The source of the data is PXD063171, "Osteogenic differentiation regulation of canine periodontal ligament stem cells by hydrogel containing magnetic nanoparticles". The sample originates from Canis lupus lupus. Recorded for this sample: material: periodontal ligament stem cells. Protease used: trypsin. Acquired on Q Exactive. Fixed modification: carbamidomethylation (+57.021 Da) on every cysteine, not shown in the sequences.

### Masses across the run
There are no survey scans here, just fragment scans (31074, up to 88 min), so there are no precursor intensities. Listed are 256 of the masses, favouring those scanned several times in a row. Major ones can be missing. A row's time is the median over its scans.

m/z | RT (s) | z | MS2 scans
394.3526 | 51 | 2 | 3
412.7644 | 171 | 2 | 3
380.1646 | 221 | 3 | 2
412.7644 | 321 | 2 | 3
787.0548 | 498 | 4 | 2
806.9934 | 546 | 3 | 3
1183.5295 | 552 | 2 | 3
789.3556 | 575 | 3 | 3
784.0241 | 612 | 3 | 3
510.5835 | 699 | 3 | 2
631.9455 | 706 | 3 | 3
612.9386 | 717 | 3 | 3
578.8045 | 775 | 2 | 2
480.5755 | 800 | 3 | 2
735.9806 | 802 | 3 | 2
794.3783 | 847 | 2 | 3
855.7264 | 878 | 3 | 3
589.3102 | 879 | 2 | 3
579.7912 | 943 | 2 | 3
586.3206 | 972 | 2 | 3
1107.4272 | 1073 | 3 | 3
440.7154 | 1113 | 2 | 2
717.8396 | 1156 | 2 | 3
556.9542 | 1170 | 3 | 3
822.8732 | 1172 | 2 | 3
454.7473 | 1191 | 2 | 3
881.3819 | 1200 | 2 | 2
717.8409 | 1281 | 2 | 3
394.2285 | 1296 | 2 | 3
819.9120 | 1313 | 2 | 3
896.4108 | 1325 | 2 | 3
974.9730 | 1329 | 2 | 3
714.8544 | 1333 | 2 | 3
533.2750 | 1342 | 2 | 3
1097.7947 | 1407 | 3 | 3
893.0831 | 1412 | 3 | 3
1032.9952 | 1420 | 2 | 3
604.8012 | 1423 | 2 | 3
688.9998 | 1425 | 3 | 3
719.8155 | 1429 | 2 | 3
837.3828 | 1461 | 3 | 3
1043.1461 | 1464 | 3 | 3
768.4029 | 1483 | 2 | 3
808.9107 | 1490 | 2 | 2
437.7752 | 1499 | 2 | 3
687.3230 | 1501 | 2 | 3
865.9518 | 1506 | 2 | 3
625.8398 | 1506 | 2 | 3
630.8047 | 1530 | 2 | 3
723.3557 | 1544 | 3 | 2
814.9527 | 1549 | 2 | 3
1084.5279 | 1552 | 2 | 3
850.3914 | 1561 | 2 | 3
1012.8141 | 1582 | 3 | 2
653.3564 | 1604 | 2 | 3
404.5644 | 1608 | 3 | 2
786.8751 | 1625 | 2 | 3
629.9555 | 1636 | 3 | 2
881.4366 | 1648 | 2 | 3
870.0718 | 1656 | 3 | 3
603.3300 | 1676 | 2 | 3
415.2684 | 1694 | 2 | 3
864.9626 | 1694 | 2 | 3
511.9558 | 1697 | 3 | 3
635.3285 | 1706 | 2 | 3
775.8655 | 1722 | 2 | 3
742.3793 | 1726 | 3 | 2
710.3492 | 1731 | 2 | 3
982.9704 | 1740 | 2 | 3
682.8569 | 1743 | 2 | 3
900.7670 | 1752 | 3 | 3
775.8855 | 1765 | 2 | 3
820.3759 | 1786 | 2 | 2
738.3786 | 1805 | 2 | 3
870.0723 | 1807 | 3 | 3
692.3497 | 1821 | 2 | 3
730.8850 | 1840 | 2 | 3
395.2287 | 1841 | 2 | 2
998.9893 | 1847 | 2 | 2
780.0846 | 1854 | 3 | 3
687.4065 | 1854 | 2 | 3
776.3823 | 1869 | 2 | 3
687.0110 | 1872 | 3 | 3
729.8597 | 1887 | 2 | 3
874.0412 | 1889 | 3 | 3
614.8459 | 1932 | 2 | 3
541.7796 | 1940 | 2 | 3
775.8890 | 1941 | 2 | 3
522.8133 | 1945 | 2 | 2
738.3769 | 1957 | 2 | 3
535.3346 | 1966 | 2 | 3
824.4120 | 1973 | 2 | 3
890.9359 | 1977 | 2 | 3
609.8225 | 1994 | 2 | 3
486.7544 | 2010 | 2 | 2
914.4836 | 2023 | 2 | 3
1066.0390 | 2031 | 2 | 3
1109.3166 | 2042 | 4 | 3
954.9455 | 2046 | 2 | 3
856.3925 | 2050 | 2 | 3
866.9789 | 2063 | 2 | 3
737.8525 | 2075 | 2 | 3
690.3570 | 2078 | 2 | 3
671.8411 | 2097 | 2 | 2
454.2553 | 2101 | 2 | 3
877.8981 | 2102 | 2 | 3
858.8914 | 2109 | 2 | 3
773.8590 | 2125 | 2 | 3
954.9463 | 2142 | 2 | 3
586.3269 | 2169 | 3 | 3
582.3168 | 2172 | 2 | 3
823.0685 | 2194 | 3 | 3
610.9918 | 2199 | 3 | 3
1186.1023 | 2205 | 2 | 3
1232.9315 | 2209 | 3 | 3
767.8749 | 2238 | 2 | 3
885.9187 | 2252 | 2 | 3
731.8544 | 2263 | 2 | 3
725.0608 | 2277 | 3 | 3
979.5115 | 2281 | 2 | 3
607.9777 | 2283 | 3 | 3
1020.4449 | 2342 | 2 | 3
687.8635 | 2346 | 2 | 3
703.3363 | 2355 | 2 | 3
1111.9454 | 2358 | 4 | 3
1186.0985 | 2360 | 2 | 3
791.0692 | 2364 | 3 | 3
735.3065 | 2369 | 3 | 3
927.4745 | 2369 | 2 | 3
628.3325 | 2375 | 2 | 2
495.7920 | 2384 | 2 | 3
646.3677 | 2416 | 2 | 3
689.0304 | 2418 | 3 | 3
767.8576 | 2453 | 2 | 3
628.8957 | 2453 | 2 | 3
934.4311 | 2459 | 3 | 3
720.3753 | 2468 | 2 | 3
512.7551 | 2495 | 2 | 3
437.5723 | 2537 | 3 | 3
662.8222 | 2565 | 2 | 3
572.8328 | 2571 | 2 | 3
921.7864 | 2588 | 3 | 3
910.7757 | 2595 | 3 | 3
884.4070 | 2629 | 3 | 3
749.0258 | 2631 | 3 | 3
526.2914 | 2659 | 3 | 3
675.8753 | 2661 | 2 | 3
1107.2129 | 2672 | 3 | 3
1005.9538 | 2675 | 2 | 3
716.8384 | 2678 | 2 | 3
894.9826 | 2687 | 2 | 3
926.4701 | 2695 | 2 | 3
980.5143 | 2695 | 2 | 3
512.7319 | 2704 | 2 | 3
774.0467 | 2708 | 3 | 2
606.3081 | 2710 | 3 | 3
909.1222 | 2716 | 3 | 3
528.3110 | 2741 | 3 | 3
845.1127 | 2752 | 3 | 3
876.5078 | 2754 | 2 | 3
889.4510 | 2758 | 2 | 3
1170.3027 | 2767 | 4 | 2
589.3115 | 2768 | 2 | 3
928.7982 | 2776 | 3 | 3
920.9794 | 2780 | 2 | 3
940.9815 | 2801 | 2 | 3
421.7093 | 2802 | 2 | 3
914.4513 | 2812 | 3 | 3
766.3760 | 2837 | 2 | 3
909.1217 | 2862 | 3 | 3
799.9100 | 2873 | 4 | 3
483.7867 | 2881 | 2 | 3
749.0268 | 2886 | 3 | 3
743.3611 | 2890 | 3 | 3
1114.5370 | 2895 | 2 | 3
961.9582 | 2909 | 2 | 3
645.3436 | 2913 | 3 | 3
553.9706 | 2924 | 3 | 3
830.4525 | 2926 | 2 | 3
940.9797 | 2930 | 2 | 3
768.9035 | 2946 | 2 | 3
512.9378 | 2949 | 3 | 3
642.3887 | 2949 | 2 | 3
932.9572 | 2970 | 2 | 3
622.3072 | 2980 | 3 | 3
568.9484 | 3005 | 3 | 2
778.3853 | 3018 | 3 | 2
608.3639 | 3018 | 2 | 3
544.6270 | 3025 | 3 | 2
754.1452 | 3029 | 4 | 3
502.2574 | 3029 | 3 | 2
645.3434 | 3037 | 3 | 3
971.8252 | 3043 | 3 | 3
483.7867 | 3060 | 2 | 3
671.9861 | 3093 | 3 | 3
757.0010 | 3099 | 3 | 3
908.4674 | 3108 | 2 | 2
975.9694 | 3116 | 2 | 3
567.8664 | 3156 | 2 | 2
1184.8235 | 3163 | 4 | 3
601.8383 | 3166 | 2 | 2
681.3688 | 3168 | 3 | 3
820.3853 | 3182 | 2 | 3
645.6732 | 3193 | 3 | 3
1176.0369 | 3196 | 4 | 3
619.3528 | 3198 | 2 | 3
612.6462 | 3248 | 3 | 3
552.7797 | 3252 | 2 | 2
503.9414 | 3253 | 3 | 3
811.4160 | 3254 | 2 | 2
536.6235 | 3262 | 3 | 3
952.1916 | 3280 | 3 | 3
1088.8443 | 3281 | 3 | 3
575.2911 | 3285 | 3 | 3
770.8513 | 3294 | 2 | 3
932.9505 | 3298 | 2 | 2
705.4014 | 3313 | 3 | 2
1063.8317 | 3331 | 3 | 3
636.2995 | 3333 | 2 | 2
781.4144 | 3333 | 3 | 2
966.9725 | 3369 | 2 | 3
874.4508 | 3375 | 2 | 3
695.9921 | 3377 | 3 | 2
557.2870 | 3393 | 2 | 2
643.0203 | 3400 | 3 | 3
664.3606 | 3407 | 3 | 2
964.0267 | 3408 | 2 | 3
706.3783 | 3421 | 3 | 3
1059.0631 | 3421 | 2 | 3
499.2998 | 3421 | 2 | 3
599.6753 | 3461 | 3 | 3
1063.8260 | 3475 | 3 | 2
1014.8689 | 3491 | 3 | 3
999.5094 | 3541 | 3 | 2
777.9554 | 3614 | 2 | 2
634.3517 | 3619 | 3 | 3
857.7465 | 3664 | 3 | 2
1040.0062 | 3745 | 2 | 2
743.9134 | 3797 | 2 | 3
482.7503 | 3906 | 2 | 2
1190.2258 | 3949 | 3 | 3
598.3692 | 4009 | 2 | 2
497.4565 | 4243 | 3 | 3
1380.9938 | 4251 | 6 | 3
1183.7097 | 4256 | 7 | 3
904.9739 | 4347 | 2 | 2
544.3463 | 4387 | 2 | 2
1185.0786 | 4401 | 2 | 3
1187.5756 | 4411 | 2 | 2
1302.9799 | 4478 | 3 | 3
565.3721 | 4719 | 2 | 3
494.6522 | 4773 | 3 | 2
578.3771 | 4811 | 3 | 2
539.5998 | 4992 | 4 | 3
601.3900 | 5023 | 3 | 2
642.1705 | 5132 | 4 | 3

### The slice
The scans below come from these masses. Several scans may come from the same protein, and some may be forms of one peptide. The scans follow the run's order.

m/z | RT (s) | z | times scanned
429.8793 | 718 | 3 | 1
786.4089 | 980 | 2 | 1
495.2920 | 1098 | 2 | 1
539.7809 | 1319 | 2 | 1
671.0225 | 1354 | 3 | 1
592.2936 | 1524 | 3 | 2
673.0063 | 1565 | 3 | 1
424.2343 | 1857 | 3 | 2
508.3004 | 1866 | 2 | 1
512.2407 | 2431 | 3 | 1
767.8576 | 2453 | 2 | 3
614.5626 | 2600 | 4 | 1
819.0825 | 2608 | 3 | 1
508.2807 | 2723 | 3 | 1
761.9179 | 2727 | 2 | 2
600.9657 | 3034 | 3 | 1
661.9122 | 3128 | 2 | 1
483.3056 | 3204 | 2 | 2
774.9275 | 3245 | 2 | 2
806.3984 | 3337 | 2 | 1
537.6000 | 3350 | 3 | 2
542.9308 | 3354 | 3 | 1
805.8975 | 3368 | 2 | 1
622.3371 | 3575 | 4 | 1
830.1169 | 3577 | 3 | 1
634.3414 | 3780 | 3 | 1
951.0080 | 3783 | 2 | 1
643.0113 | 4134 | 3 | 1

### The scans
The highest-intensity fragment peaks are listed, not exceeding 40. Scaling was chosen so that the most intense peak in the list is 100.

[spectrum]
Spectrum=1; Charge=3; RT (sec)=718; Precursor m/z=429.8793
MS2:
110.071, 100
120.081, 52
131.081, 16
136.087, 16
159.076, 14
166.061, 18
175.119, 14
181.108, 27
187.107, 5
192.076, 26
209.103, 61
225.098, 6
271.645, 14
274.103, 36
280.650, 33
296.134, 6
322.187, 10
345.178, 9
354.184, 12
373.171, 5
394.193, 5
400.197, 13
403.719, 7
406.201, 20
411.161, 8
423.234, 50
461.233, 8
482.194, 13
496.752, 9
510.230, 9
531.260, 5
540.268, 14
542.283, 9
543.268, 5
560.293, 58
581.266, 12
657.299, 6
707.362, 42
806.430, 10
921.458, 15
Assignment: AHSADVFHTFR (confidence 99%)
Identified fragments:
y1: 175.12
y2: 322.19
y3: 423.23
y4: 560.29
y4++: 280.65
y5: 707.36
y5++: 354.18
y6: 806.43
y6++: 403.72
y7: 921.46
y7++: 461.23
y8++: 496.75
y9++: 540.27
y10+++: 406.20
b2: 209.10
b3: 296.13
b5: 482.19
b6: 581.27
y4-H2O: 542.28
y4-NH3: 543.27
y4-H2O++: 271.65
y5-H2O++: 345.18
y9-H2O++: 531.26
a2: 181.11
internal SA-CO: 131.08
internal SA: 159.08
internal HS: 225.10
internal SAD: 274.10
internal SADV: 373.17
internal HSAD: 411.16
H immonium: 110.07
F immonium: 120.08

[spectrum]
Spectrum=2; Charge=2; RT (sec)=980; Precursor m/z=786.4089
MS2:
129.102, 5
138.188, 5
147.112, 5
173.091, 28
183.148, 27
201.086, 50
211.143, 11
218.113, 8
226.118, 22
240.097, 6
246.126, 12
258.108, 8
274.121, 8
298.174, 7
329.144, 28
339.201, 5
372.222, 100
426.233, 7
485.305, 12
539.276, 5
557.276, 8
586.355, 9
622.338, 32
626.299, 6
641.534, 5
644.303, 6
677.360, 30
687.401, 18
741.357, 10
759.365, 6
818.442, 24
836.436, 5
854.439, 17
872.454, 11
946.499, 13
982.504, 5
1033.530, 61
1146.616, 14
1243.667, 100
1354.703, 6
Assignment: AEQPISQMTTLPQK (confidence 99%)
Identified fragments:
y1: 147.11
y3: 372.22
y4: 485.31
y5: 586.36
y6: 687.40
y7: 818.44
y8: 946.50
y9: 1033.53
y10: 1146.62
y11: 1243.67
y11++: 622.34
b2: 201.09
b3: 329.14
b5: 539.28
y1-H2O: 129.10
y12-NH3: 1354.70
y12-H2O++: 677.36
a2: 173.09
internal PI-CO: 183.15
internal PI: 211.14
internal QP: 226.12
internal EQ-H2O: 240.10
internal EQ: 258.11
internal PIS: 298.17
internal QPI: 339.20
internal QPIS: 426.23
internal PISQM: 557.28

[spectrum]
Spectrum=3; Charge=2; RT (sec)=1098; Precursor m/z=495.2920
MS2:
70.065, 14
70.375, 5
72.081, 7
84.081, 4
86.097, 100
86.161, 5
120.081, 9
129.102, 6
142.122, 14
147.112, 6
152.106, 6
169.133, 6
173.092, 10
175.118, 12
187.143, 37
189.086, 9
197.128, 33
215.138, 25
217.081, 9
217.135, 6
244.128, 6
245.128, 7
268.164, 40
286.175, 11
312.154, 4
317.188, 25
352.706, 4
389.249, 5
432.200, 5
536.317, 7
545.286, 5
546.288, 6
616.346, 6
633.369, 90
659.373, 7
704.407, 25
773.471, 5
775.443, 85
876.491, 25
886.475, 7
Assignment: LTAAPFITR (confidence 99%)
Identified fragments:
y1: 175.12
y3: 389.25
y4: 536.32
y5: 633.37
y5++: 317.19
y6: 704.41
y6++: 352.71
y7: 775.44
y8: 876.49
b2: 215.14
b3: 286.18
y5-NH3: 616.35
b2-H2O: 197.13
b3-H2O: 268.16
a2: 187.14
internal TA: 173.09
internal PF-CO: 217.14
internal TAA: 244.13
internal PF: 245.13
P immonium: 70.07
L/I immonium: 86.10
F immonium: 120.08

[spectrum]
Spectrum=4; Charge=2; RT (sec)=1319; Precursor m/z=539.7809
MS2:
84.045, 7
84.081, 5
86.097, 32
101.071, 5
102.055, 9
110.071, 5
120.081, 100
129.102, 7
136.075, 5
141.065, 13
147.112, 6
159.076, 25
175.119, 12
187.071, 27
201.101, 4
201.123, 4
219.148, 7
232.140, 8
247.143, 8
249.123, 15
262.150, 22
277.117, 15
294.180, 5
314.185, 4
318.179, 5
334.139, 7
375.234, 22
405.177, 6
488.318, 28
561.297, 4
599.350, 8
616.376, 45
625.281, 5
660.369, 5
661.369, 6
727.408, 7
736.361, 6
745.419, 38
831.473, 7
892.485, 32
Assignment: GEFEQLLSR (confidence 99%)
Identified fragments:
y1: 175.12
y2: 262.15
y3: 375.23
y4: 488.32
y5: 616.38
y6: 745.42
y7: 892.49
b2: 187.07
b3: 334.14
y5-NH3: 599.35
y6-H2O: 727.41
a2: 159.08
internal LS: 201.12
internal EF-CO: 249.12
internal EF: 277.12
internal FEQ: 405.18
E-H2O immonium: 84.05
L/I immonium: 86.10
Q immonium: 101.07
E immonium: 102.06
F immonium: 120.08

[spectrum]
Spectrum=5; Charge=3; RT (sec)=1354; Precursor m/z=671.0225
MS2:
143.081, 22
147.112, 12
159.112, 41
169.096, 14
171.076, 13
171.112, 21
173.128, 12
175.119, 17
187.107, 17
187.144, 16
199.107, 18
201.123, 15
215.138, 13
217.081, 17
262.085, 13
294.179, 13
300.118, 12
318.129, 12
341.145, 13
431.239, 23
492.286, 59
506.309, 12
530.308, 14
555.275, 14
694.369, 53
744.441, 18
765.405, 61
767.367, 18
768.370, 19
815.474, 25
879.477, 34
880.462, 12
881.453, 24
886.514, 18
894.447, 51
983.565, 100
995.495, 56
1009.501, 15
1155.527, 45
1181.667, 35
Assignment: AASETLAADPTPAATIVHFK (confidence 99%)
Identified fragments:
y1: 147.11
y2: 294.18
y3: 431.24
y4: 530.31
y6: 744.44
y7: 815.47
y8: 886.51
y9: 983.57
y9++: 492.29
y11: 1181.67
b2: 143.08
b4-H2O: 341.15
b6-H2O: 555.28
internal SET-H2O: 300.12
internal SET: 318.13

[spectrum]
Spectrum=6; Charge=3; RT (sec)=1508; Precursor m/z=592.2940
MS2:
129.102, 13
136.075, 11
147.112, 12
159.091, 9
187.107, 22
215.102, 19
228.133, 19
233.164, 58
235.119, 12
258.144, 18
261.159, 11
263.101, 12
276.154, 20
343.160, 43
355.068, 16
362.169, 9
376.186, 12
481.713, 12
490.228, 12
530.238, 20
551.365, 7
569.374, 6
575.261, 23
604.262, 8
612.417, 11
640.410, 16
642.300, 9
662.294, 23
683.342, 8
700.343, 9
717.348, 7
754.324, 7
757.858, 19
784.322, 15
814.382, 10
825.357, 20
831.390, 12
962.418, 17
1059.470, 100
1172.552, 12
Assignment: IFDVQLPHYSPSDEK (confidence 99%)
Identified fragments:
y1: 147.11
y2: 276.15
y5: 575.26
y6: 662.29
y7: 825.36
y8: 962.42
y8++: 481.71
y9: 1059.47
y9++: 530.24
y10: 1172.55
y12++: 700.34
y13++: 757.86
y14++: 831.39
b2: 261.16
b3: 376.19
y1-H2O: 129.10
y2-H2O: 258.14
y11-NH3++: 642.30
a2: 233.16
internal DV-CO: 187.11
internal DV: 215.10
internal VQ: 228.13
internal PH: 235.12
internal FD: 263.10
internal DVQ: 343.16
internal FDV: 362.17
internal FDVQ: 490.23
Y immonium: 136.08

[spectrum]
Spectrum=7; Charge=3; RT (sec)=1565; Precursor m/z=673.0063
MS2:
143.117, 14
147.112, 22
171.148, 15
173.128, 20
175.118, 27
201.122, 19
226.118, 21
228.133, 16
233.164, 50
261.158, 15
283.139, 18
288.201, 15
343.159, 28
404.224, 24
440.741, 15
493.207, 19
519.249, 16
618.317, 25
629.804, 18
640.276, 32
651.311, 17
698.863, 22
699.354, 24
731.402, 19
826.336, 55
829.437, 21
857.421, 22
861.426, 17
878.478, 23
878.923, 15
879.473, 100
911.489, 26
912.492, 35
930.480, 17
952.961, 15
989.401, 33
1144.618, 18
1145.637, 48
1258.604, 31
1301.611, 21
Assignment: not identified

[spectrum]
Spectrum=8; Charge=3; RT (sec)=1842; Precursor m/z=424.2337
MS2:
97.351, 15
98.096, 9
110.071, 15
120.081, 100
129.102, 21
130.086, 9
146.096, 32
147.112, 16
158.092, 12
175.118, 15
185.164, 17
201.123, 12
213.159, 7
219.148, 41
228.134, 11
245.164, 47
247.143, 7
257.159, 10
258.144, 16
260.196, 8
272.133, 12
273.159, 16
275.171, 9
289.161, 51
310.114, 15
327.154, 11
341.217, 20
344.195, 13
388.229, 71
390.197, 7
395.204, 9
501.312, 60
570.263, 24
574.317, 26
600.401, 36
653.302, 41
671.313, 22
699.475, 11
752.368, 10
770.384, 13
Assignment: HGDIFTVLVGGR (confidence 99%)
Identified fragments:
y1: 175.12
y3: 289.16
y4: 388.23
y5: 501.31
b3: 310.11
b5: 570.26
b6: 671.31
b7: 770.38
y1-NH3: 158.09
y3-NH3: 272.13
b6-H2O: 653.30
b6-H2O++: 327.15
b7-H2O: 752.37
internal VL-CO: 185.16
internal TV: 201.12
internal VL: 213.16
H immonium: 110.07
F immonium: 120.08

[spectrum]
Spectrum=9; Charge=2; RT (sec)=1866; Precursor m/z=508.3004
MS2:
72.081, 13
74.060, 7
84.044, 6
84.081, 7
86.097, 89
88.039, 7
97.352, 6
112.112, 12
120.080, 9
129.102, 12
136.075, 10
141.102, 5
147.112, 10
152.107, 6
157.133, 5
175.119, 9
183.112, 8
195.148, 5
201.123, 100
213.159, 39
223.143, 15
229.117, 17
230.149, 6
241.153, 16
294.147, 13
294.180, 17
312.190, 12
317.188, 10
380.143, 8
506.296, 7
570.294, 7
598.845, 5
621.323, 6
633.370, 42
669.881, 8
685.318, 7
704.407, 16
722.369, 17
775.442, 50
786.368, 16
Relative to scan 3, this peptide measures about 26.02 Da heavier. The peaks in common include that scan's y1, y5, y5++, y6 and y7. Moved by the same mass: that scan's b2 to 241.15, b3 to 312.19.
Assignment: (+26.02)-LTAAPFITR (confidence 80%)
Identified fragments:
y1: 175.12
y5: 633.37
y5++: 317.19
y6: 704.41
y7: 775.44
b2: 241.15
b3: 312.19
b2-H2O: 223.14
b3-H2O: 294.18
a1: 112.11
a2: 213.16
T immonium: 74.06
L/I immonium: 86.10
F immonium: 120.08

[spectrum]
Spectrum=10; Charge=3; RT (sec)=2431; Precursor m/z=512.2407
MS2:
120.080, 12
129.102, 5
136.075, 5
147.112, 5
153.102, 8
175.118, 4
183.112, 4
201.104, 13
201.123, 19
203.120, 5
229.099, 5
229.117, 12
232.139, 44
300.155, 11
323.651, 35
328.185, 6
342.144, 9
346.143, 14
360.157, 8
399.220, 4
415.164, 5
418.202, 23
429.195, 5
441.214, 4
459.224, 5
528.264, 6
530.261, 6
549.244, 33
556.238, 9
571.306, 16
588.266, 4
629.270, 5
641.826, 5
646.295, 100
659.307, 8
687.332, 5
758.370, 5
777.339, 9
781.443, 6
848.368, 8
Assignment: EVMVDLAMPMADGR (confidence 99%)
Identified fragments:
y1: 175.12
y2: 232.14
y4: 418.20
y5: 549.24
y6: 646.30
y6++: 323.65
y7: 777.34
y8: 848.37
b2: 229.12
b3: 360.16
b4: 459.22
b6: 687.33
b7: 758.37
y6-NH3: 629.27
b3-H2O: 342.14
b4-H2O: 441.21
b5-H2O: 556.24
a2: 201.12
internal MP-CO: 201.10
internal MP: 229.10
internal DLA: 300.16
internal VDL: 328.19
internal MVD: 346.14
internal VDLA: 399.22
internal PMAD: 415.16

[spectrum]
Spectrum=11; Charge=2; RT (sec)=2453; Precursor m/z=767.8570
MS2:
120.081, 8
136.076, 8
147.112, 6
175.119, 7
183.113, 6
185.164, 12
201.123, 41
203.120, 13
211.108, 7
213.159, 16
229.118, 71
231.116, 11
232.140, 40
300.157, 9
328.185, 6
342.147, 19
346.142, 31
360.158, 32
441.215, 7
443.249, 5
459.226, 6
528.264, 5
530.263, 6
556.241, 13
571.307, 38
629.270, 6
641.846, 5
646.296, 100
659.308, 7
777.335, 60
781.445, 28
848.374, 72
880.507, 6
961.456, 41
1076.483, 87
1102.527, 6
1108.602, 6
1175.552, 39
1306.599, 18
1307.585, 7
The same neutral mass as scan 10, in a different charge state and at about the same time. The peaks in common include scan 10's b2, b3, b4, y1, y2, y6, y7 and y8.
Assignment: EVMVDLAMPMADGR (confidence 99%)
Identified fragments:
y1: 175.12
y2: 232.14
y6: 646.30
y7: 777.34
y8: 848.37
y9: 961.46
y10: 1076.48
y11: 1175.55
y12: 1306.60
b2: 229.12
b3: 360.16
b4: 459.23
y6-NH3: 629.27
b2-H2O: 211.11
b3-H2O: 342.15
b4-H2O: 441.22
b5-H2O: 556.24
a2: 201.12
internal VM-CO: 203.12
internal VM: 231.12
internal DLA: 300.16
internal VDL: 328.19
internal MVD: 346.14

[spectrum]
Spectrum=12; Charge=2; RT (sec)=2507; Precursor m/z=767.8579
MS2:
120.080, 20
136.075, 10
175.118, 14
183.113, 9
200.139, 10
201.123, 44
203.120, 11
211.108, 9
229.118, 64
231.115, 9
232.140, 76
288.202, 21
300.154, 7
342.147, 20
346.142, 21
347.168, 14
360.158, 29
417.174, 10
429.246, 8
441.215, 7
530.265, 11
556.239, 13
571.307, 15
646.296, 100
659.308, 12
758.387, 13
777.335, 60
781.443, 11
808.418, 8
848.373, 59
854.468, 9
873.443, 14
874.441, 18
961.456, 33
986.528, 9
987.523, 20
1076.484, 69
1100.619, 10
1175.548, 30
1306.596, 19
The same neutral mass as scan 10, at another charge. The peaks in common include that scan's b2, b3, y1, y2, y6, y7 and y8.
Assignment: EVMVDLAMPMADGR (confidence 99%)
Identified fragments:
y1: 175.12
y2: 232.14
y3: 347.17
y6: 646.30
y7: 777.34
y8: 848.37
y9: 961.46
y10: 1076.48
y11: 1175.55
y12: 1306.60
b2: 229.12
b3: 360.16
b2-H2O: 211.11
b3-H2O: 342.15
b4-H2O: 441.22
b5-H2O: 556.24
a2: 201.12
internal VM-CO: 203.12
internal VM: 231.12
internal DLA: 300.15
internal MVD: 346.14

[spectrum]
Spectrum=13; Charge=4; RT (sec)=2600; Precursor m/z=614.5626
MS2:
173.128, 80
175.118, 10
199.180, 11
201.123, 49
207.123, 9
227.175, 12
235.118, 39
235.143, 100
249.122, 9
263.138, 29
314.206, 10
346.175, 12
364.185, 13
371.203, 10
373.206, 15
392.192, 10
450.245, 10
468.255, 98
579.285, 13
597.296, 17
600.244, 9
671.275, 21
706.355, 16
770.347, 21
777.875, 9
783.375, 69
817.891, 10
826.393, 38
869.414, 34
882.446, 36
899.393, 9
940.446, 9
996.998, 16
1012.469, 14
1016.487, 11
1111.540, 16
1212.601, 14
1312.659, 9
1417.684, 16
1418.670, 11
Assignment: YVTVLLDPHSYDAVVWEPHSK (confidence 99%)
Identified fragments:
y3: 371.20
y4: 468.26
y5: 597.30
y6: 783.38
y6++: 392.19
y7: 882.45
y12: 1417.68
y13++: 777.88
y14++: 826.39
y16++: 940.45
y17++: 997.00
b2: 263.14
b3: 364.19
b19++: 1111.54
y4-H2O: 450.25
y5-H2O: 579.29
y14-NH3++: 817.89
b3-H2O: 346.18
a2: 235.14
internal VT-CO: 173.13
internal LL-CO: 199.18
internal VT: 201.12
internal PH-CO: 207.12
internal LL: 227.18
internal PH: 235.12
internal TVL: 314.21
internal PHSYD: 600.24
internal PHSYDA: 671.28

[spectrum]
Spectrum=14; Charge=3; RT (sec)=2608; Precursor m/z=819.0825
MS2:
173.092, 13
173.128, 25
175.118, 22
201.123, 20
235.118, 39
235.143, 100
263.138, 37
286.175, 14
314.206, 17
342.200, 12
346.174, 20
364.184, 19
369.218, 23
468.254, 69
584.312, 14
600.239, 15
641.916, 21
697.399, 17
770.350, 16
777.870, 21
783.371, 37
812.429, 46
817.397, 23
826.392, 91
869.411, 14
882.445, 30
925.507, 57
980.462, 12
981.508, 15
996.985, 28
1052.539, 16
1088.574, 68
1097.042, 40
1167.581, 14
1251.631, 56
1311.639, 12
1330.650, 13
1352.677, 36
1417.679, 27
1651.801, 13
The same neutral mass as scan 13, at another charge and at about the same time. Recurring here: scan 13's b3, y4, y6, y7, y12, y13++, y14++ and y17++.
Assignment: YVTVLLDPHSYDAVVWEPHSK (confidence 99%)
Identified fragments:
y4: 468.25
y6: 783.37
y7: 882.45
y8: 981.51
y9: 1052.54
y10: 1167.58
y11: 1330.65
y12: 1417.68
y13++: 777.87
y14: 1651.80
y14++: 826.39
y17++: 996.99
y19++: 1097.04
b2: 263.14
b3: 364.18
y14-H2O++: 817.40
b3-H2O: 346.17
a2: 235.14
internal VT-CO: 173.13
internal VT: 201.12
internal PH: 235.12
internal TVL: 314.21
internal LLD: 342.20
internal PHSYD: 600.24

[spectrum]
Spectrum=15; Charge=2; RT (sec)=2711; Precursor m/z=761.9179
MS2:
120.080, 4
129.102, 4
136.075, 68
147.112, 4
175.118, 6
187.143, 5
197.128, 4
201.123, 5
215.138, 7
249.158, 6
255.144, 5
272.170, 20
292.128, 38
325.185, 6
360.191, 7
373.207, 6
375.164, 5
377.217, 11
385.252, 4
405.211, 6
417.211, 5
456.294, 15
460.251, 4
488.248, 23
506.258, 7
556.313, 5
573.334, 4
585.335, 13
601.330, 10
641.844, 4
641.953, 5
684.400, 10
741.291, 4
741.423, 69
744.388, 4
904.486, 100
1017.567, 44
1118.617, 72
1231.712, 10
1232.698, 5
Assignment: AGYLTLYGVEALPR (confidence 99%)
Identified fragments:
y1: 175.12
y2: 272.17
y3: 385.25
y4: 456.29
y5: 585.34
y6: 684.40
y7: 741.42
y8: 904.49
y9: 1017.57
y10: 1118.62
b3: 292.13
b4: 405.21
b5: 506.26
y2-NH3: 255.14
b5-H2O: 488.25
b6-H2O: 601.33
a4: 377.22
internal LT-CO: 187.14
internal LT-H2O: 197.13
internal LT: 215.14
Y immonium: 136.08

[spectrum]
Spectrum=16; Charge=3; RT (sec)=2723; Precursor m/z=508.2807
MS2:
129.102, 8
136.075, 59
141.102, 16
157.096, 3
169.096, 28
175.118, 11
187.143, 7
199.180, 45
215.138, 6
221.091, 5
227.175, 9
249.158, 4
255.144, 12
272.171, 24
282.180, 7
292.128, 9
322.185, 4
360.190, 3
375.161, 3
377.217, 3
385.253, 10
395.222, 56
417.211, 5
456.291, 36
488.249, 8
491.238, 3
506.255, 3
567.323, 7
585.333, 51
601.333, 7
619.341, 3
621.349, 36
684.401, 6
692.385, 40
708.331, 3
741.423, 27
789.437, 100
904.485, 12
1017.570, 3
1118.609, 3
The same neutral mass as scan 15, in a different charge state and at about the same time. The peaks in common include scan 15's y3, y4, y5, y6, y7, y8, y9 and y10.
Assignment: AGYLTLYGVEALPR (confidence 99%)
Identified fragments:
y1: 175.12
y2: 272.17
y3: 385.25
y4: 456.29
y5: 585.33
y6: 684.40
y7: 741.42
y8: 904.49
y9: 1017.57
y10: 1118.61
b3: 292.13
b5: 506.26
b6: 619.34
y2-NH3: 255.14
y5-H2O: 567.32
b5-H2O: 488.25
b6-H2O: 601.33
internal GV-CO: 129.10
internal GV: 157.10
internal LT-CO: 187.14
internal LT: 215.14
internal GY: 221.09
internal ALP: 282.18
Y immonium: 136.08

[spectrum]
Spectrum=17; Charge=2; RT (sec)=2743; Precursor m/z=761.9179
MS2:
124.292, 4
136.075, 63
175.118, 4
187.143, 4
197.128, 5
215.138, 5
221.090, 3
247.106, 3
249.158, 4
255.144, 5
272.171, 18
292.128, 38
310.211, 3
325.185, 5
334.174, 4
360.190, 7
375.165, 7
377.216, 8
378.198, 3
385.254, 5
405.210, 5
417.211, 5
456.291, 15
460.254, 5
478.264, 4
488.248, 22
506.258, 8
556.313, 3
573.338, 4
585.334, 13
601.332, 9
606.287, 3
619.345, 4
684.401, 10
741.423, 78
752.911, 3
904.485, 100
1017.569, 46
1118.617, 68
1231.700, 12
Same precursor as scan 15. Recurring here: scan 15's y3, y4, y5, y6, y7, y8, y9 and y10.
Assignment: AGYLTLYGVEALPR (confidence 99%)
Identified fragments:
y1: 175.12
y2: 272.17
y3: 385.25
y4: 456.29
y5: 585.33
y6: 684.40
y7: 741.42
y8: 904.49
y9: 1017.57
y10: 1118.62
y11: 1231.70
b3: 292.13
b4: 405.21
b5: 506.26
b6: 619.35
y2-NH3: 255.14
b5-H2O: 488.25
b6-H2O: 601.33
a4: 377.22
a5: 478.26
precursor-H2O++: 752.91
internal LT-CO: 187.14
internal LT-H2O: 197.13
internal LT: 215.14
internal GY: 221.09
internal GYL: 334.17
internal YLT-H2O: 360.19
internal YLT: 378.20
Y immonium: 136.08

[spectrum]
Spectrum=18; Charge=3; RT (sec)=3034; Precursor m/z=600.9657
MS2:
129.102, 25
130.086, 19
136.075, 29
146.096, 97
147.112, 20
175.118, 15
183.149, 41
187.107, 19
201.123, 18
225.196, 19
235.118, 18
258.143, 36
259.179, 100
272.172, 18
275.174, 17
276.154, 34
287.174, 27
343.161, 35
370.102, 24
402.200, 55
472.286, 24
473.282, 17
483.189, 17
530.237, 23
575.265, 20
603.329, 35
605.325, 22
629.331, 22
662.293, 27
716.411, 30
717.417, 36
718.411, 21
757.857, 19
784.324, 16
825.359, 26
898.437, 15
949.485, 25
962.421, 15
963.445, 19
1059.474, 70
Against scan 6, this peptide measures about 26.02 Da heavier. The peaks in common include that scan's y2, y5, y6, y7, y8, y9, y9++ and y13++. Moved by the same mass: that scan's b2 to 287.17, b3 to 402.20.
Assignment: (+26.02)-IFDVQLPHYSPSDEK (confidence 85%)
Identified fragments:
y1: 147.11
y2: 276.15
y5: 575.27
y6: 662.29
y7: 825.36
y8: 962.42
y9: 1059.47
y9++: 530.24
y13++: 757.86
b2: 287.17
b3: 402.20
b5: 629.33
y1-H2O: 129.10
y1-NH3: 130.09
y2-H2O: 258.14
a2: 259.18
internal PH: 235.12
internal DVQ: 343.16
Y immonium: 136.08

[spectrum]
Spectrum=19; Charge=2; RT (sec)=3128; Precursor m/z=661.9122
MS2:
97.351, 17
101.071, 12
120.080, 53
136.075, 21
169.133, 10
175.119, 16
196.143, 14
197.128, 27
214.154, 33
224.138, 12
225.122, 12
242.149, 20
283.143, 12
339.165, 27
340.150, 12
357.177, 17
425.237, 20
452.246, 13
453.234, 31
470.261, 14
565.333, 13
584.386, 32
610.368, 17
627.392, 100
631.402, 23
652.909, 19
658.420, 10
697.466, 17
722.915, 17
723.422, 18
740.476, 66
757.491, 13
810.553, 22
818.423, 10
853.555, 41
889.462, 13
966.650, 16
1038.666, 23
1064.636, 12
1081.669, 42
Assignment: QLDLLLPK(+43.01)LAR (confidence 90%)
Identified fragments:
y1: 175.12
y5: 627.39
y6: 740.48
y7: 853.56
y8: 966.65
y9: 1081.67
b2: 242.15
b3: 357.18
b4: 470.26
y5-NH3: 610.37
y9-NH3: 1064.64
b2-H2O: 224.14
b2-NH3: 225.12
b3-H2O: 339.17
b3-NH3: 340.15
b4-H2O: 452.25
b4-NH3: 453.23
b5-H2O: 565.33
a1: 101.07
a2: 214.15
precursor-H2O++: 652.91

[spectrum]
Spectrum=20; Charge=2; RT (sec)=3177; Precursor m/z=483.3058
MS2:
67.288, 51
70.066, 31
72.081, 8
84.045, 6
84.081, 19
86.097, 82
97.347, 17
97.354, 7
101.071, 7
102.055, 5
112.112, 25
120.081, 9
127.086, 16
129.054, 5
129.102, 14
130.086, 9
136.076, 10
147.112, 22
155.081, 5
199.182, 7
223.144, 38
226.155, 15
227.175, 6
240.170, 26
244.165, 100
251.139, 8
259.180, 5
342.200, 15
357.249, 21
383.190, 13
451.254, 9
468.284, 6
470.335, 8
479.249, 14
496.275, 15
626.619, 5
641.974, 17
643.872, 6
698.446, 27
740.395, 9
Assignment: (+26.02)-QLDLLLPK (confidence 90%)
Identified fragments:
y1: 147.11
y2: 244.17
y3: 357.25
y4: 470.34
y6: 698.45
b1: 155.08
b3: 383.19
b4: 496.28
y1-H2O: 129.10
y1-NH3: 130.09
y2-H2O: 226.16
b2-NH3: 251.14
b4-NH3: 479.25
a1: 127.09
a2: 240.17
internal LL-CO: 199.18
internal LL: 227.18
internal LDL: 342.20
P immonium: 70.07
Q-NH3 immonium: 84.05
K-NH3 immonium: 84.08
L/I immonium: 86.10
Q immonium: 101.07

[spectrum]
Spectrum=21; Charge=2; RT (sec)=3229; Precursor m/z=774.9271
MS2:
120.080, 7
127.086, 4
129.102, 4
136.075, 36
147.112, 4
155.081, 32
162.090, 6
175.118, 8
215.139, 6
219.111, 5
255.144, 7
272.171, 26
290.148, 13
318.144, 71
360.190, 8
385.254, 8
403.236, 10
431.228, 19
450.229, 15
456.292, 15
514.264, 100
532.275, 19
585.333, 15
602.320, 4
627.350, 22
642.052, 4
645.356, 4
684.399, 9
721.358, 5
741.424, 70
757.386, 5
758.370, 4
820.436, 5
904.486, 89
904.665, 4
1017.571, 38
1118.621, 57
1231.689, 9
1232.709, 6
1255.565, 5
Relative to scan 15, this peptide measures about 26.02 Da heavier. Recurring here: scan 15's y3, y4, y5, y6, y7, y8, y9 and y10. Shifted by that mass: scan 15's b3 to 318.14, b4 to 431.23, b5 to 532.28.
Assignment: (+26.02)-AGYLTLYGVEALPR (confidence 90%)
Identified fragments:
y1: 175.12
y2: 272.17
y3: 385.25
y4: 456.29
y5: 585.33
y6: 684.40
y7: 741.42
y8: 904.49
y9: 1017.57
y10: 1118.62
b2: 155.08
b3: 318.14
b4: 431.23
b5: 532.28
b6: 645.36
y2-NH3: 255.14
b5-H2O: 514.26
b6-H2O: 627.35
a2: 127.09
a3: 290.15
a4: 403.24
internal LT: 215.14
Y immonium: 136.08

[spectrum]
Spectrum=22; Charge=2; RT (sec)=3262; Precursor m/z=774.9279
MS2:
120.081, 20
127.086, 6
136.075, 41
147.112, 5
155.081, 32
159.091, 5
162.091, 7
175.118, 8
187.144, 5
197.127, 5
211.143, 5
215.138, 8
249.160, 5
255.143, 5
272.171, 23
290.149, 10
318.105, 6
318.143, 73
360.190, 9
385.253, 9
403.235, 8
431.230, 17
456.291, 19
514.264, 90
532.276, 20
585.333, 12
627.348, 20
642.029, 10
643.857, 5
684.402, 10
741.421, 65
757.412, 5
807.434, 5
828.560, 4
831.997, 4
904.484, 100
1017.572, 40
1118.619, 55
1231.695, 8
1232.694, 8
The same precursor as scan 21. The peaks in common include scan 21's y3, y4, y5, y6, y7, y8, y9 and y10.
Assignment: (+26.02)-AGYLTLYGVEALPR (confidence 90%)
Identified fragments:
y1: 175.12
y2: 272.17
y3: 385.25
y4: 456.29
y5: 585.33
y6: 684.40
y7: 741.42
y8: 904.48
y9: 1017.57
y10: 1118.62
y11: 1231.70
b2: 155.08
b3: 318.14
b4: 431.23
b5: 532.28
y2-NH3: 255.14
b5-H2O: 514.26
b6-H2O: 627.35
a2: 127.09
a3: 290.15
a4: 403.24
internal LT-CO: 187.14
internal LT-H2O: 197.13
internal LP: 211.14
internal LT: 215.14
Y immonium: 136.08
y11 iso1: 1232.69

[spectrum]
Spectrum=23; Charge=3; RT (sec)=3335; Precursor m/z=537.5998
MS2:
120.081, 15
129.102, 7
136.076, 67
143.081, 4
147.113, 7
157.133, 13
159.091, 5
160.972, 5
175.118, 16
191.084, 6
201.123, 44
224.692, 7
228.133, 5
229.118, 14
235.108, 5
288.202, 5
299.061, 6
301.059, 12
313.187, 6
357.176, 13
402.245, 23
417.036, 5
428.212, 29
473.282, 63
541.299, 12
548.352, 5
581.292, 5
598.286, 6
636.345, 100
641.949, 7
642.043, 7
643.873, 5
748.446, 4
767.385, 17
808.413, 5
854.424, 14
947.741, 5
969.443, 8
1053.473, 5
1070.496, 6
Assignment: DLQALTDSMYANLR (confidence 99%)
Identified fragments:
y1: 175.12
y2: 288.20
y3: 402.25
y4: 473.28
y5: 636.35
y6: 767.39
y7: 854.42
y8: 969.44
y9: 1070.50
b2: 229.12
b3: 357.18
b4: 428.21
b5: 541.30
y9-NH3: 1053.47
a2: 201.12
internal NL: 228.13
internal YA: 235.11
internal LQA: 313.19
Y immonium: 136.08

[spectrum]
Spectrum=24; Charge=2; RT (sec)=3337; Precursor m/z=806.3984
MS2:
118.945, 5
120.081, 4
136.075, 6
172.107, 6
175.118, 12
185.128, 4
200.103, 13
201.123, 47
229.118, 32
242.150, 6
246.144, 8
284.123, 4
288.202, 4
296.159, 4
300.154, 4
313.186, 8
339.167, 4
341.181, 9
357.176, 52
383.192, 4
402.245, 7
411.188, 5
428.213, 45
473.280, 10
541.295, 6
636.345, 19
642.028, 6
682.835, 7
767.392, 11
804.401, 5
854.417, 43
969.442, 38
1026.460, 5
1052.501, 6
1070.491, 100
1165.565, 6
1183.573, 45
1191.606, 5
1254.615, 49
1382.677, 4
Assignment: DLQALTDSMYANLR via the M+1 peak (confidence 99%)
Identified fragments:
y1: 175.12
y2: 288.20
y3: 402.25
y4: 473.28
y5: 636.35
y6: 767.39
y7: 854.42
y8: 969.44
y9: 1070.49
y10: 1183.57
y11: 1254.62
y12: 1382.68
b2: 229.12
b3: 357.18
b4: 428.21
b5: 541.30
y10-H2O: 1165.57
y12-H2O++: 682.84
b3-H2O: 339.17
b4-NH3: 411.19
a2: 201.12
internal QA-CO: 172.11
internal AL: 185.13
internal QA: 200.10
internal LQ: 242.15
internal LQA: 313.19
Y immonium: 136.08

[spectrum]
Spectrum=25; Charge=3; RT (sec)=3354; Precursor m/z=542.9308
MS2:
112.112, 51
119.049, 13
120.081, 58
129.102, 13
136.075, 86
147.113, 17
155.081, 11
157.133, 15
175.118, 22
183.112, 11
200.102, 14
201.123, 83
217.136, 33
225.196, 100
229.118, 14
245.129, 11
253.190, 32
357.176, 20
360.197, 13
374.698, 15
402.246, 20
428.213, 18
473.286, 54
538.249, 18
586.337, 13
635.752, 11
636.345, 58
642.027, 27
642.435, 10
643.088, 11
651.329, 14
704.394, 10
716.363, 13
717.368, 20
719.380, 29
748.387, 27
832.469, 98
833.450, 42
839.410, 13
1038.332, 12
Against scan 23, this peptide measures about 15.99 Da heavier. Shared peaks include scan 23's b2, b3, b4, y1, y3, y4 and y5.
Assignment: DLQALTDSM(+15.99)YANLR (confidence 99%)
Identified fragments:
y1: 175.12
y3: 402.25
y4: 473.29
y5: 636.35
b2: 229.12
b3: 357.18
b4: 428.21
y6-CH4SO: 719.38
a2: 201.12
Y immonium: 136.08

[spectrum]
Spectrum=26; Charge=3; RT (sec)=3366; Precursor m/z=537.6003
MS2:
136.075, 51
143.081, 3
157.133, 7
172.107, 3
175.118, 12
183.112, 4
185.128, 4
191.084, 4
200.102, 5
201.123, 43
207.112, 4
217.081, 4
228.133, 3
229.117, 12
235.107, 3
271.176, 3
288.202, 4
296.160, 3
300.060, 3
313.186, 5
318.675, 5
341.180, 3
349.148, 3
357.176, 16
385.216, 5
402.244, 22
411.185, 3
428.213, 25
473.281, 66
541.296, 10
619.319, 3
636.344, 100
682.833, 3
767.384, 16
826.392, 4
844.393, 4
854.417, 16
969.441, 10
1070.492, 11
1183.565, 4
Same precursor as scan 23. The peaks in common include scan 23's y2, y3, y4, y5, y6, y7, y8 and y9.
Assignment: DLQALTDSMYANLR (confidence 99%)
Identified fragments:
y1: 175.12
y2: 288.20
y3: 402.24
y4: 473.28
y5: 636.34
y5++: 318.68
y6: 767.38
y7: 854.42
y8: 969.44
y9: 1070.49
y10: 1183.57
b2: 229.12
b3: 357.18
b4: 428.21
b5: 541.30
b8: 844.39
y2-NH3: 271.18
y3-NH3: 385.22
y5-NH3: 619.32
y12-H2O++: 682.83
b4-NH3: 411.19
b8-H2O: 826.39
a2: 201.12
internal AL-CO: 157.13
internal QA-CO: 172.11
internal AL: 185.13
internal QA: 200.10
internal YA-CO: 207.11
internal TD: 217.08
internal NL: 228.13
internal YA: 235.11
internal LQA: 313.19
internal YAN: 349.15
Y immonium: 136.08

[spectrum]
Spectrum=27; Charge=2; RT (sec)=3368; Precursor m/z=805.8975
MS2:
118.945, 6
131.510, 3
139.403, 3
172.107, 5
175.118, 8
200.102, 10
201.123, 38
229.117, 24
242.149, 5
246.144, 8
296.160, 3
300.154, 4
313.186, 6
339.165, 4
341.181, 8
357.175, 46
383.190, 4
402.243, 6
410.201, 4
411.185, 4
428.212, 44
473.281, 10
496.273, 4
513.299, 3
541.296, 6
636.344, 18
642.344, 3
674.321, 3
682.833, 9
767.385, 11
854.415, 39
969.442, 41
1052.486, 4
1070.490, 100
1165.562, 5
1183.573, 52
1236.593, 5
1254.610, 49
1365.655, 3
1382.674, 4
Same neutral mass as scan 26, at another charge and at about the same time. Shared peaks include that scan's y3, y4, y5, y6, y7, y8, y9 and y10.
Assignment: DLQALTDSMYANLR (confidence 99%)
Identified fragments:
y1: 175.12
y3: 402.24
y4: 473.28
y5: 636.34
y6: 767.39
y7: 854.42
y8: 969.44
y9: 1070.49
y10: 1183.57
y11: 1254.61
y12: 1382.67
b2: 229.12
b3: 357.18
b4: 428.21
b5: 541.30
b6: 642.34
y9-H2O: 1052.49
y10-H2O: 1165.56
y11-H2O: 1236.59
y12-H2O++: 682.83
b3-H2O: 339.17
b4-H2O: 410.20
b4-NH3: 411.19
a2: 201.12
a5: 513.30
internal QA-CO: 172.11
internal QA: 200.10
internal LQ: 242.15
internal LQA: 313.19

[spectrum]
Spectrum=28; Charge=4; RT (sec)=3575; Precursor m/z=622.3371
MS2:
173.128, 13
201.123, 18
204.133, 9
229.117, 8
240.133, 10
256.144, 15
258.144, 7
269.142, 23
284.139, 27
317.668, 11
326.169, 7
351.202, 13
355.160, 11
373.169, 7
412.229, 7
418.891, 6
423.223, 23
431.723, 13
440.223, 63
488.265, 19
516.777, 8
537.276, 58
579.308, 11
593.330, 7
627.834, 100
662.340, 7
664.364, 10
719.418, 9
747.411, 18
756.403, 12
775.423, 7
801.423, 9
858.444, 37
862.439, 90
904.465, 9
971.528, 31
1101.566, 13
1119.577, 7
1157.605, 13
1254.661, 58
Assignment: RPGEPPLDLGSIPWLGHALEFGK (confidence 99%)
Identified fragments:
y2: 204.13
y3: 351.20
y5: 593.33
y6: 664.36
y7: 801.42
y8: 858.44
y9: 971.53
y10: 1157.61
y10++: 579.31
y11: 1254.66
y11++: 627.83
y11+++: 418.89
y14++: 756.40
b4: 440.22
b5: 537.28
b5++: 269.14
b6++: 317.67
b7: 747.41
b8: 862.44
b8++: 431.72
b9++: 488.27
b10++: 516.78
b11: 1119.58
b11-H2O: 1101.57
a4: 412.23
a7: 719.42
internal SI-CO: 173.13
internal SI: 201.12
internal LD: 229.12
internal LGS-H2O: 240.13
internal PW-CO: 256.14
internal LGS: 258.14
internal PW: 284.14
internal PLD: 326.17
internal DLGS: 373.17
internal PPLD: 423.22
internal PWLGHA: 662.34

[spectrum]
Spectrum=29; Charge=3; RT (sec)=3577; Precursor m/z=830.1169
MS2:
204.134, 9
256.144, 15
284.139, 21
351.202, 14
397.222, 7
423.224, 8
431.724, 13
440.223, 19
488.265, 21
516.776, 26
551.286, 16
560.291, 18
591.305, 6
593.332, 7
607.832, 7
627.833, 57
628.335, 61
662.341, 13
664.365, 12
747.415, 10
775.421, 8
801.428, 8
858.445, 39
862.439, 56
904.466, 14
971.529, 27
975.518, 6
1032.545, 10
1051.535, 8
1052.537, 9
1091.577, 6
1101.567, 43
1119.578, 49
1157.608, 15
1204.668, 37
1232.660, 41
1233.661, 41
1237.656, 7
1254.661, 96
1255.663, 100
Assignment: RPGEPPLDLGSIPWLGHALEFGK via the M+2 peak (confidence 99%)
Identified fragments:
y2: 204.13
y3: 351.20
y5: 593.33
y6: 664.37
y7: 801.43
y8: 858.45
y9: 971.53
y10: 1157.61
y11: 1254.66
y11++: 627.83
b4: 440.22
b7: 747.42
b8: 862.44
b8++: 431.72
b9: 975.52
b9++: 488.27
b10: 1032.55
b10++: 516.78
b11: 1119.58
b11++: 560.29
b12: 1232.66
b11-H2O: 1101.57
b11-H2O++: 551.29
b12-H2O++: 607.83
a11: 1091.58
a12: 1204.67
internal PW-CO: 256.14
internal PW: 284.14
internal IPW: 397.22
internal PPLD: 423.22
internal PWLGH: 591.31
internal PWLGHA: 662.34
y11++ iso1: 628.34
b12 iso1: 1233.66
y11 iso1: 1255.66

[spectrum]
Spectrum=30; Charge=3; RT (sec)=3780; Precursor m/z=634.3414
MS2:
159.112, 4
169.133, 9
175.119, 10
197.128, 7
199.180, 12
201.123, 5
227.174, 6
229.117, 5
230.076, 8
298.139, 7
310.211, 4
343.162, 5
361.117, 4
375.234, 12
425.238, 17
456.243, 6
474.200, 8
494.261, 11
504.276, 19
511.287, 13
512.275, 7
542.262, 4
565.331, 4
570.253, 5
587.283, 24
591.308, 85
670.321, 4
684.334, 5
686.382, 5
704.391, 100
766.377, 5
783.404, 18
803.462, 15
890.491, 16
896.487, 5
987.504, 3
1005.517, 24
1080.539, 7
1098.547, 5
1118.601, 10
Assignment: LLDNMPVLDSVLSESLR (confidence 99%)
Identified fragments:
y1: 175.12
y3: 375.23
y4: 504.28
y5: 591.31
y6: 704.39
y7: 803.46
y8: 890.49
y9: 1005.52
y10: 1118.60
b2: 227.17
b4: 456.24
b5: 587.28
b6: 684.33
b7: 783.40
b8: 896.49
b10: 1098.55
y6-H2O: 686.38
y9-H2O: 987.50
y9-H2O++: 494.26
b5-NH3: 570.25
b7-NH3: 766.38
b10-H2O: 1080.54
a2: 199.18
internal PV-CO: 169.13
internal PV: 197.13
internal LS: 201.12
internal LD: 229.12
internal DN: 230.08
internal PVL: 310.21
internal LDN: 343.16
internal DNM: 361.12
internal PVLD: 425.24
internal LDNM: 474.20

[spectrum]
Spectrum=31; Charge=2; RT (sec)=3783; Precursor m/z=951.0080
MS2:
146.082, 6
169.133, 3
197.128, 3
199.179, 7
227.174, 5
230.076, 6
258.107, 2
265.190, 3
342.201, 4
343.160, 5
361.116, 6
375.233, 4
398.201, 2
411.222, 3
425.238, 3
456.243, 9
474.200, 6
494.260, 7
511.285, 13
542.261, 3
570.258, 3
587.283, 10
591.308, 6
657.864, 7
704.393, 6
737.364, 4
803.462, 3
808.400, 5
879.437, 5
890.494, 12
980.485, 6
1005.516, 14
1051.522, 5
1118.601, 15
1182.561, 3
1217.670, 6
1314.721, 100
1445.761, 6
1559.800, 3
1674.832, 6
The same neutral mass as scan 30, at another charge and at about the same time. Shared peaks include that scan's b5, y3, y5, y6, y7, y8, y9 and y10.
Assignment: LLDNMPVLDSVLSESLR (confidence 99%)
Identified fragments:
y3: 375.23
y5: 591.31
y6: 704.39
y7: 803.46
y8: 890.49
y9: 1005.52
y10: 1118.60
y11: 1217.67
y12: 1314.72
y12++: 657.86
y13: 1445.76
y14: 1559.80
y15: 1674.83
b2: 227.17
b3: 342.20
b4: 456.24
b5: 587.28
y9-H2O++: 494.26
b5-NH3: 570.26
a2: 199.18
internal PV-CO: 169.13
internal PV: 197.13
internal DN: 230.08
internal LDN: 343.16
internal DNM: 361.12
internal PVLD: 425.24
internal LDNM: 474.20

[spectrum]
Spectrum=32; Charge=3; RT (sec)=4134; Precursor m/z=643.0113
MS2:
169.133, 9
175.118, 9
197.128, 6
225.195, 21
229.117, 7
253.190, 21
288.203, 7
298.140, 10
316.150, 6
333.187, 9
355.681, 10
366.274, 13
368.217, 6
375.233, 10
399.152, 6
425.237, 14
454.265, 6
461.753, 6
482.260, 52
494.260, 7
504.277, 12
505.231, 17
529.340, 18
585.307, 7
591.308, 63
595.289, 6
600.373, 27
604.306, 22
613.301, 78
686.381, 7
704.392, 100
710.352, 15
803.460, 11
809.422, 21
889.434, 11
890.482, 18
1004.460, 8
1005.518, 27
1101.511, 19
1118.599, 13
Against scan 30, this peptide measures about 26.01 Da heavier. Recurring here: that scan's y1, y3, y4, y5, y6, y7, y9 and y10. Moved by the same mass: that scan's b2 to 253.19, b4 to 482.26, b5 to 613.30, b6 to 710.35, b7 to 809.42.
Assignment: (+26.02)-LLDNMPVLDSVLSESLR (confidence 90%)
Identified fragments:
y1: 175.12
y2: 288.20
y3: 375.23
y4: 504.28
y5: 591.31
y6: 704.39
y7: 803.46
y9: 1005.52
y10: 1118.60
b2: 253.19
b3: 368.22
b4: 482.26
b5: 613.30
b6: 710.35
b7: 809.42
y6-H2O: 686.38
y9-H2O++: 494.26
b5-H2O: 595.29
a2: 225.20
a4: 454.27
a5: 585.31
internal PV-CO: 169.13
internal PV: 197.13
internal LD: 229.12
internal LDS-H2O: 298.14
internal LDS: 316.15
internal PVLD: 425.24

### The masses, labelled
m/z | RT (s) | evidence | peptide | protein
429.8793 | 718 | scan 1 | AHSADVFHTFR | PTGIS
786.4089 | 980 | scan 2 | AEQPISQMTTLPQK | PTGIS
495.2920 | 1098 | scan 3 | LTAAPFITR | PTGIS
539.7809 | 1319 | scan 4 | GEFEQLLSR | PTGIS
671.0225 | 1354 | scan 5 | AASETLAADPTPAATIVHFK | TNS1
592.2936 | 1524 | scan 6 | IFDVQLPHYSPSDEK | PTGIS
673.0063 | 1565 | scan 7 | not assigned | -
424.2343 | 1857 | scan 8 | HGDIFTVLVGGR | PTGIS
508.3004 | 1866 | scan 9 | (+26.02)-LTAAPFITR (uncertain) | PTGIS, if the peptide is right
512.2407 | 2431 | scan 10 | EVMVDLAMPMADGR | PTGIS
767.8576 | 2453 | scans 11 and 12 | EVMVDLAMPMADGR | PTGIS
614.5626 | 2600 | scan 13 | YVTVLLDPHSYDAVVWEPHSK | PTGIS
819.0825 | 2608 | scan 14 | YVTVLLDPHSYDAVVWEPHSK | PTGIS
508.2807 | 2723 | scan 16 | AGYLTLYGVEALPR | PTGIS
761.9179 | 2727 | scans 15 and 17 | AGYLTLYGVEALPR | PTGIS
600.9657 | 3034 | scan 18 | (+26.02)-IFDVQLPHYSPSDEK | PTGIS
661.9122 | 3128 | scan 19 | QLDLLLPK(+43.01)LAR | PTGIS
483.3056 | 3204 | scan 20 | (+26.02)-QLDLLLPK | PTGIS
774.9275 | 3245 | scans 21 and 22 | (+26.02)-AGYLTLYGVEALPR | PTGIS
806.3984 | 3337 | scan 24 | DLQALTDSMYANLR via the M+1 peak | PTGIS
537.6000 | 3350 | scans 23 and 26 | DLQALTDSMYANLR | PTGIS
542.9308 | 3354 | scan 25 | DLQALTDSM(+15.99)YANLR | PTGIS
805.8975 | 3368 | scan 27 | DLQALTDSMYANLR | PTGIS
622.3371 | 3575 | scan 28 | RPGEPPLDLGSIPWLGHALEFGK | PTGIS
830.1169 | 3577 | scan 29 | RPGEPPLDLGSIPWLGHALEFGK via the M+2 peak | PTGIS
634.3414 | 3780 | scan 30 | LLDNMPVLDSVLSESLR | PTGIS
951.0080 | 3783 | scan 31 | LLDNMPVLDSVLSESLR | PTGIS
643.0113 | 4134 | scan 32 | (+26.02)-LLDNMPVLDSVLSESLR | PTGIS

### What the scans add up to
- Scans 1, 2, 3, 4, 6, 8, 10, 11, 12, 13, 14, 15, 16, 17, 18, 19, 20, 21, 22, 23, 24, 25, 26, 27, 28, 29, 30, 31 and 32: 14 peptides of Prostacyclin synthase (PTGIS, A0A8I3PJM8). These scans cover residues 26-48, 61-93, 107-121, 132-145, 175-188, 198-219 and 311-373 of its 578 residues. Scan 9 may belong here too.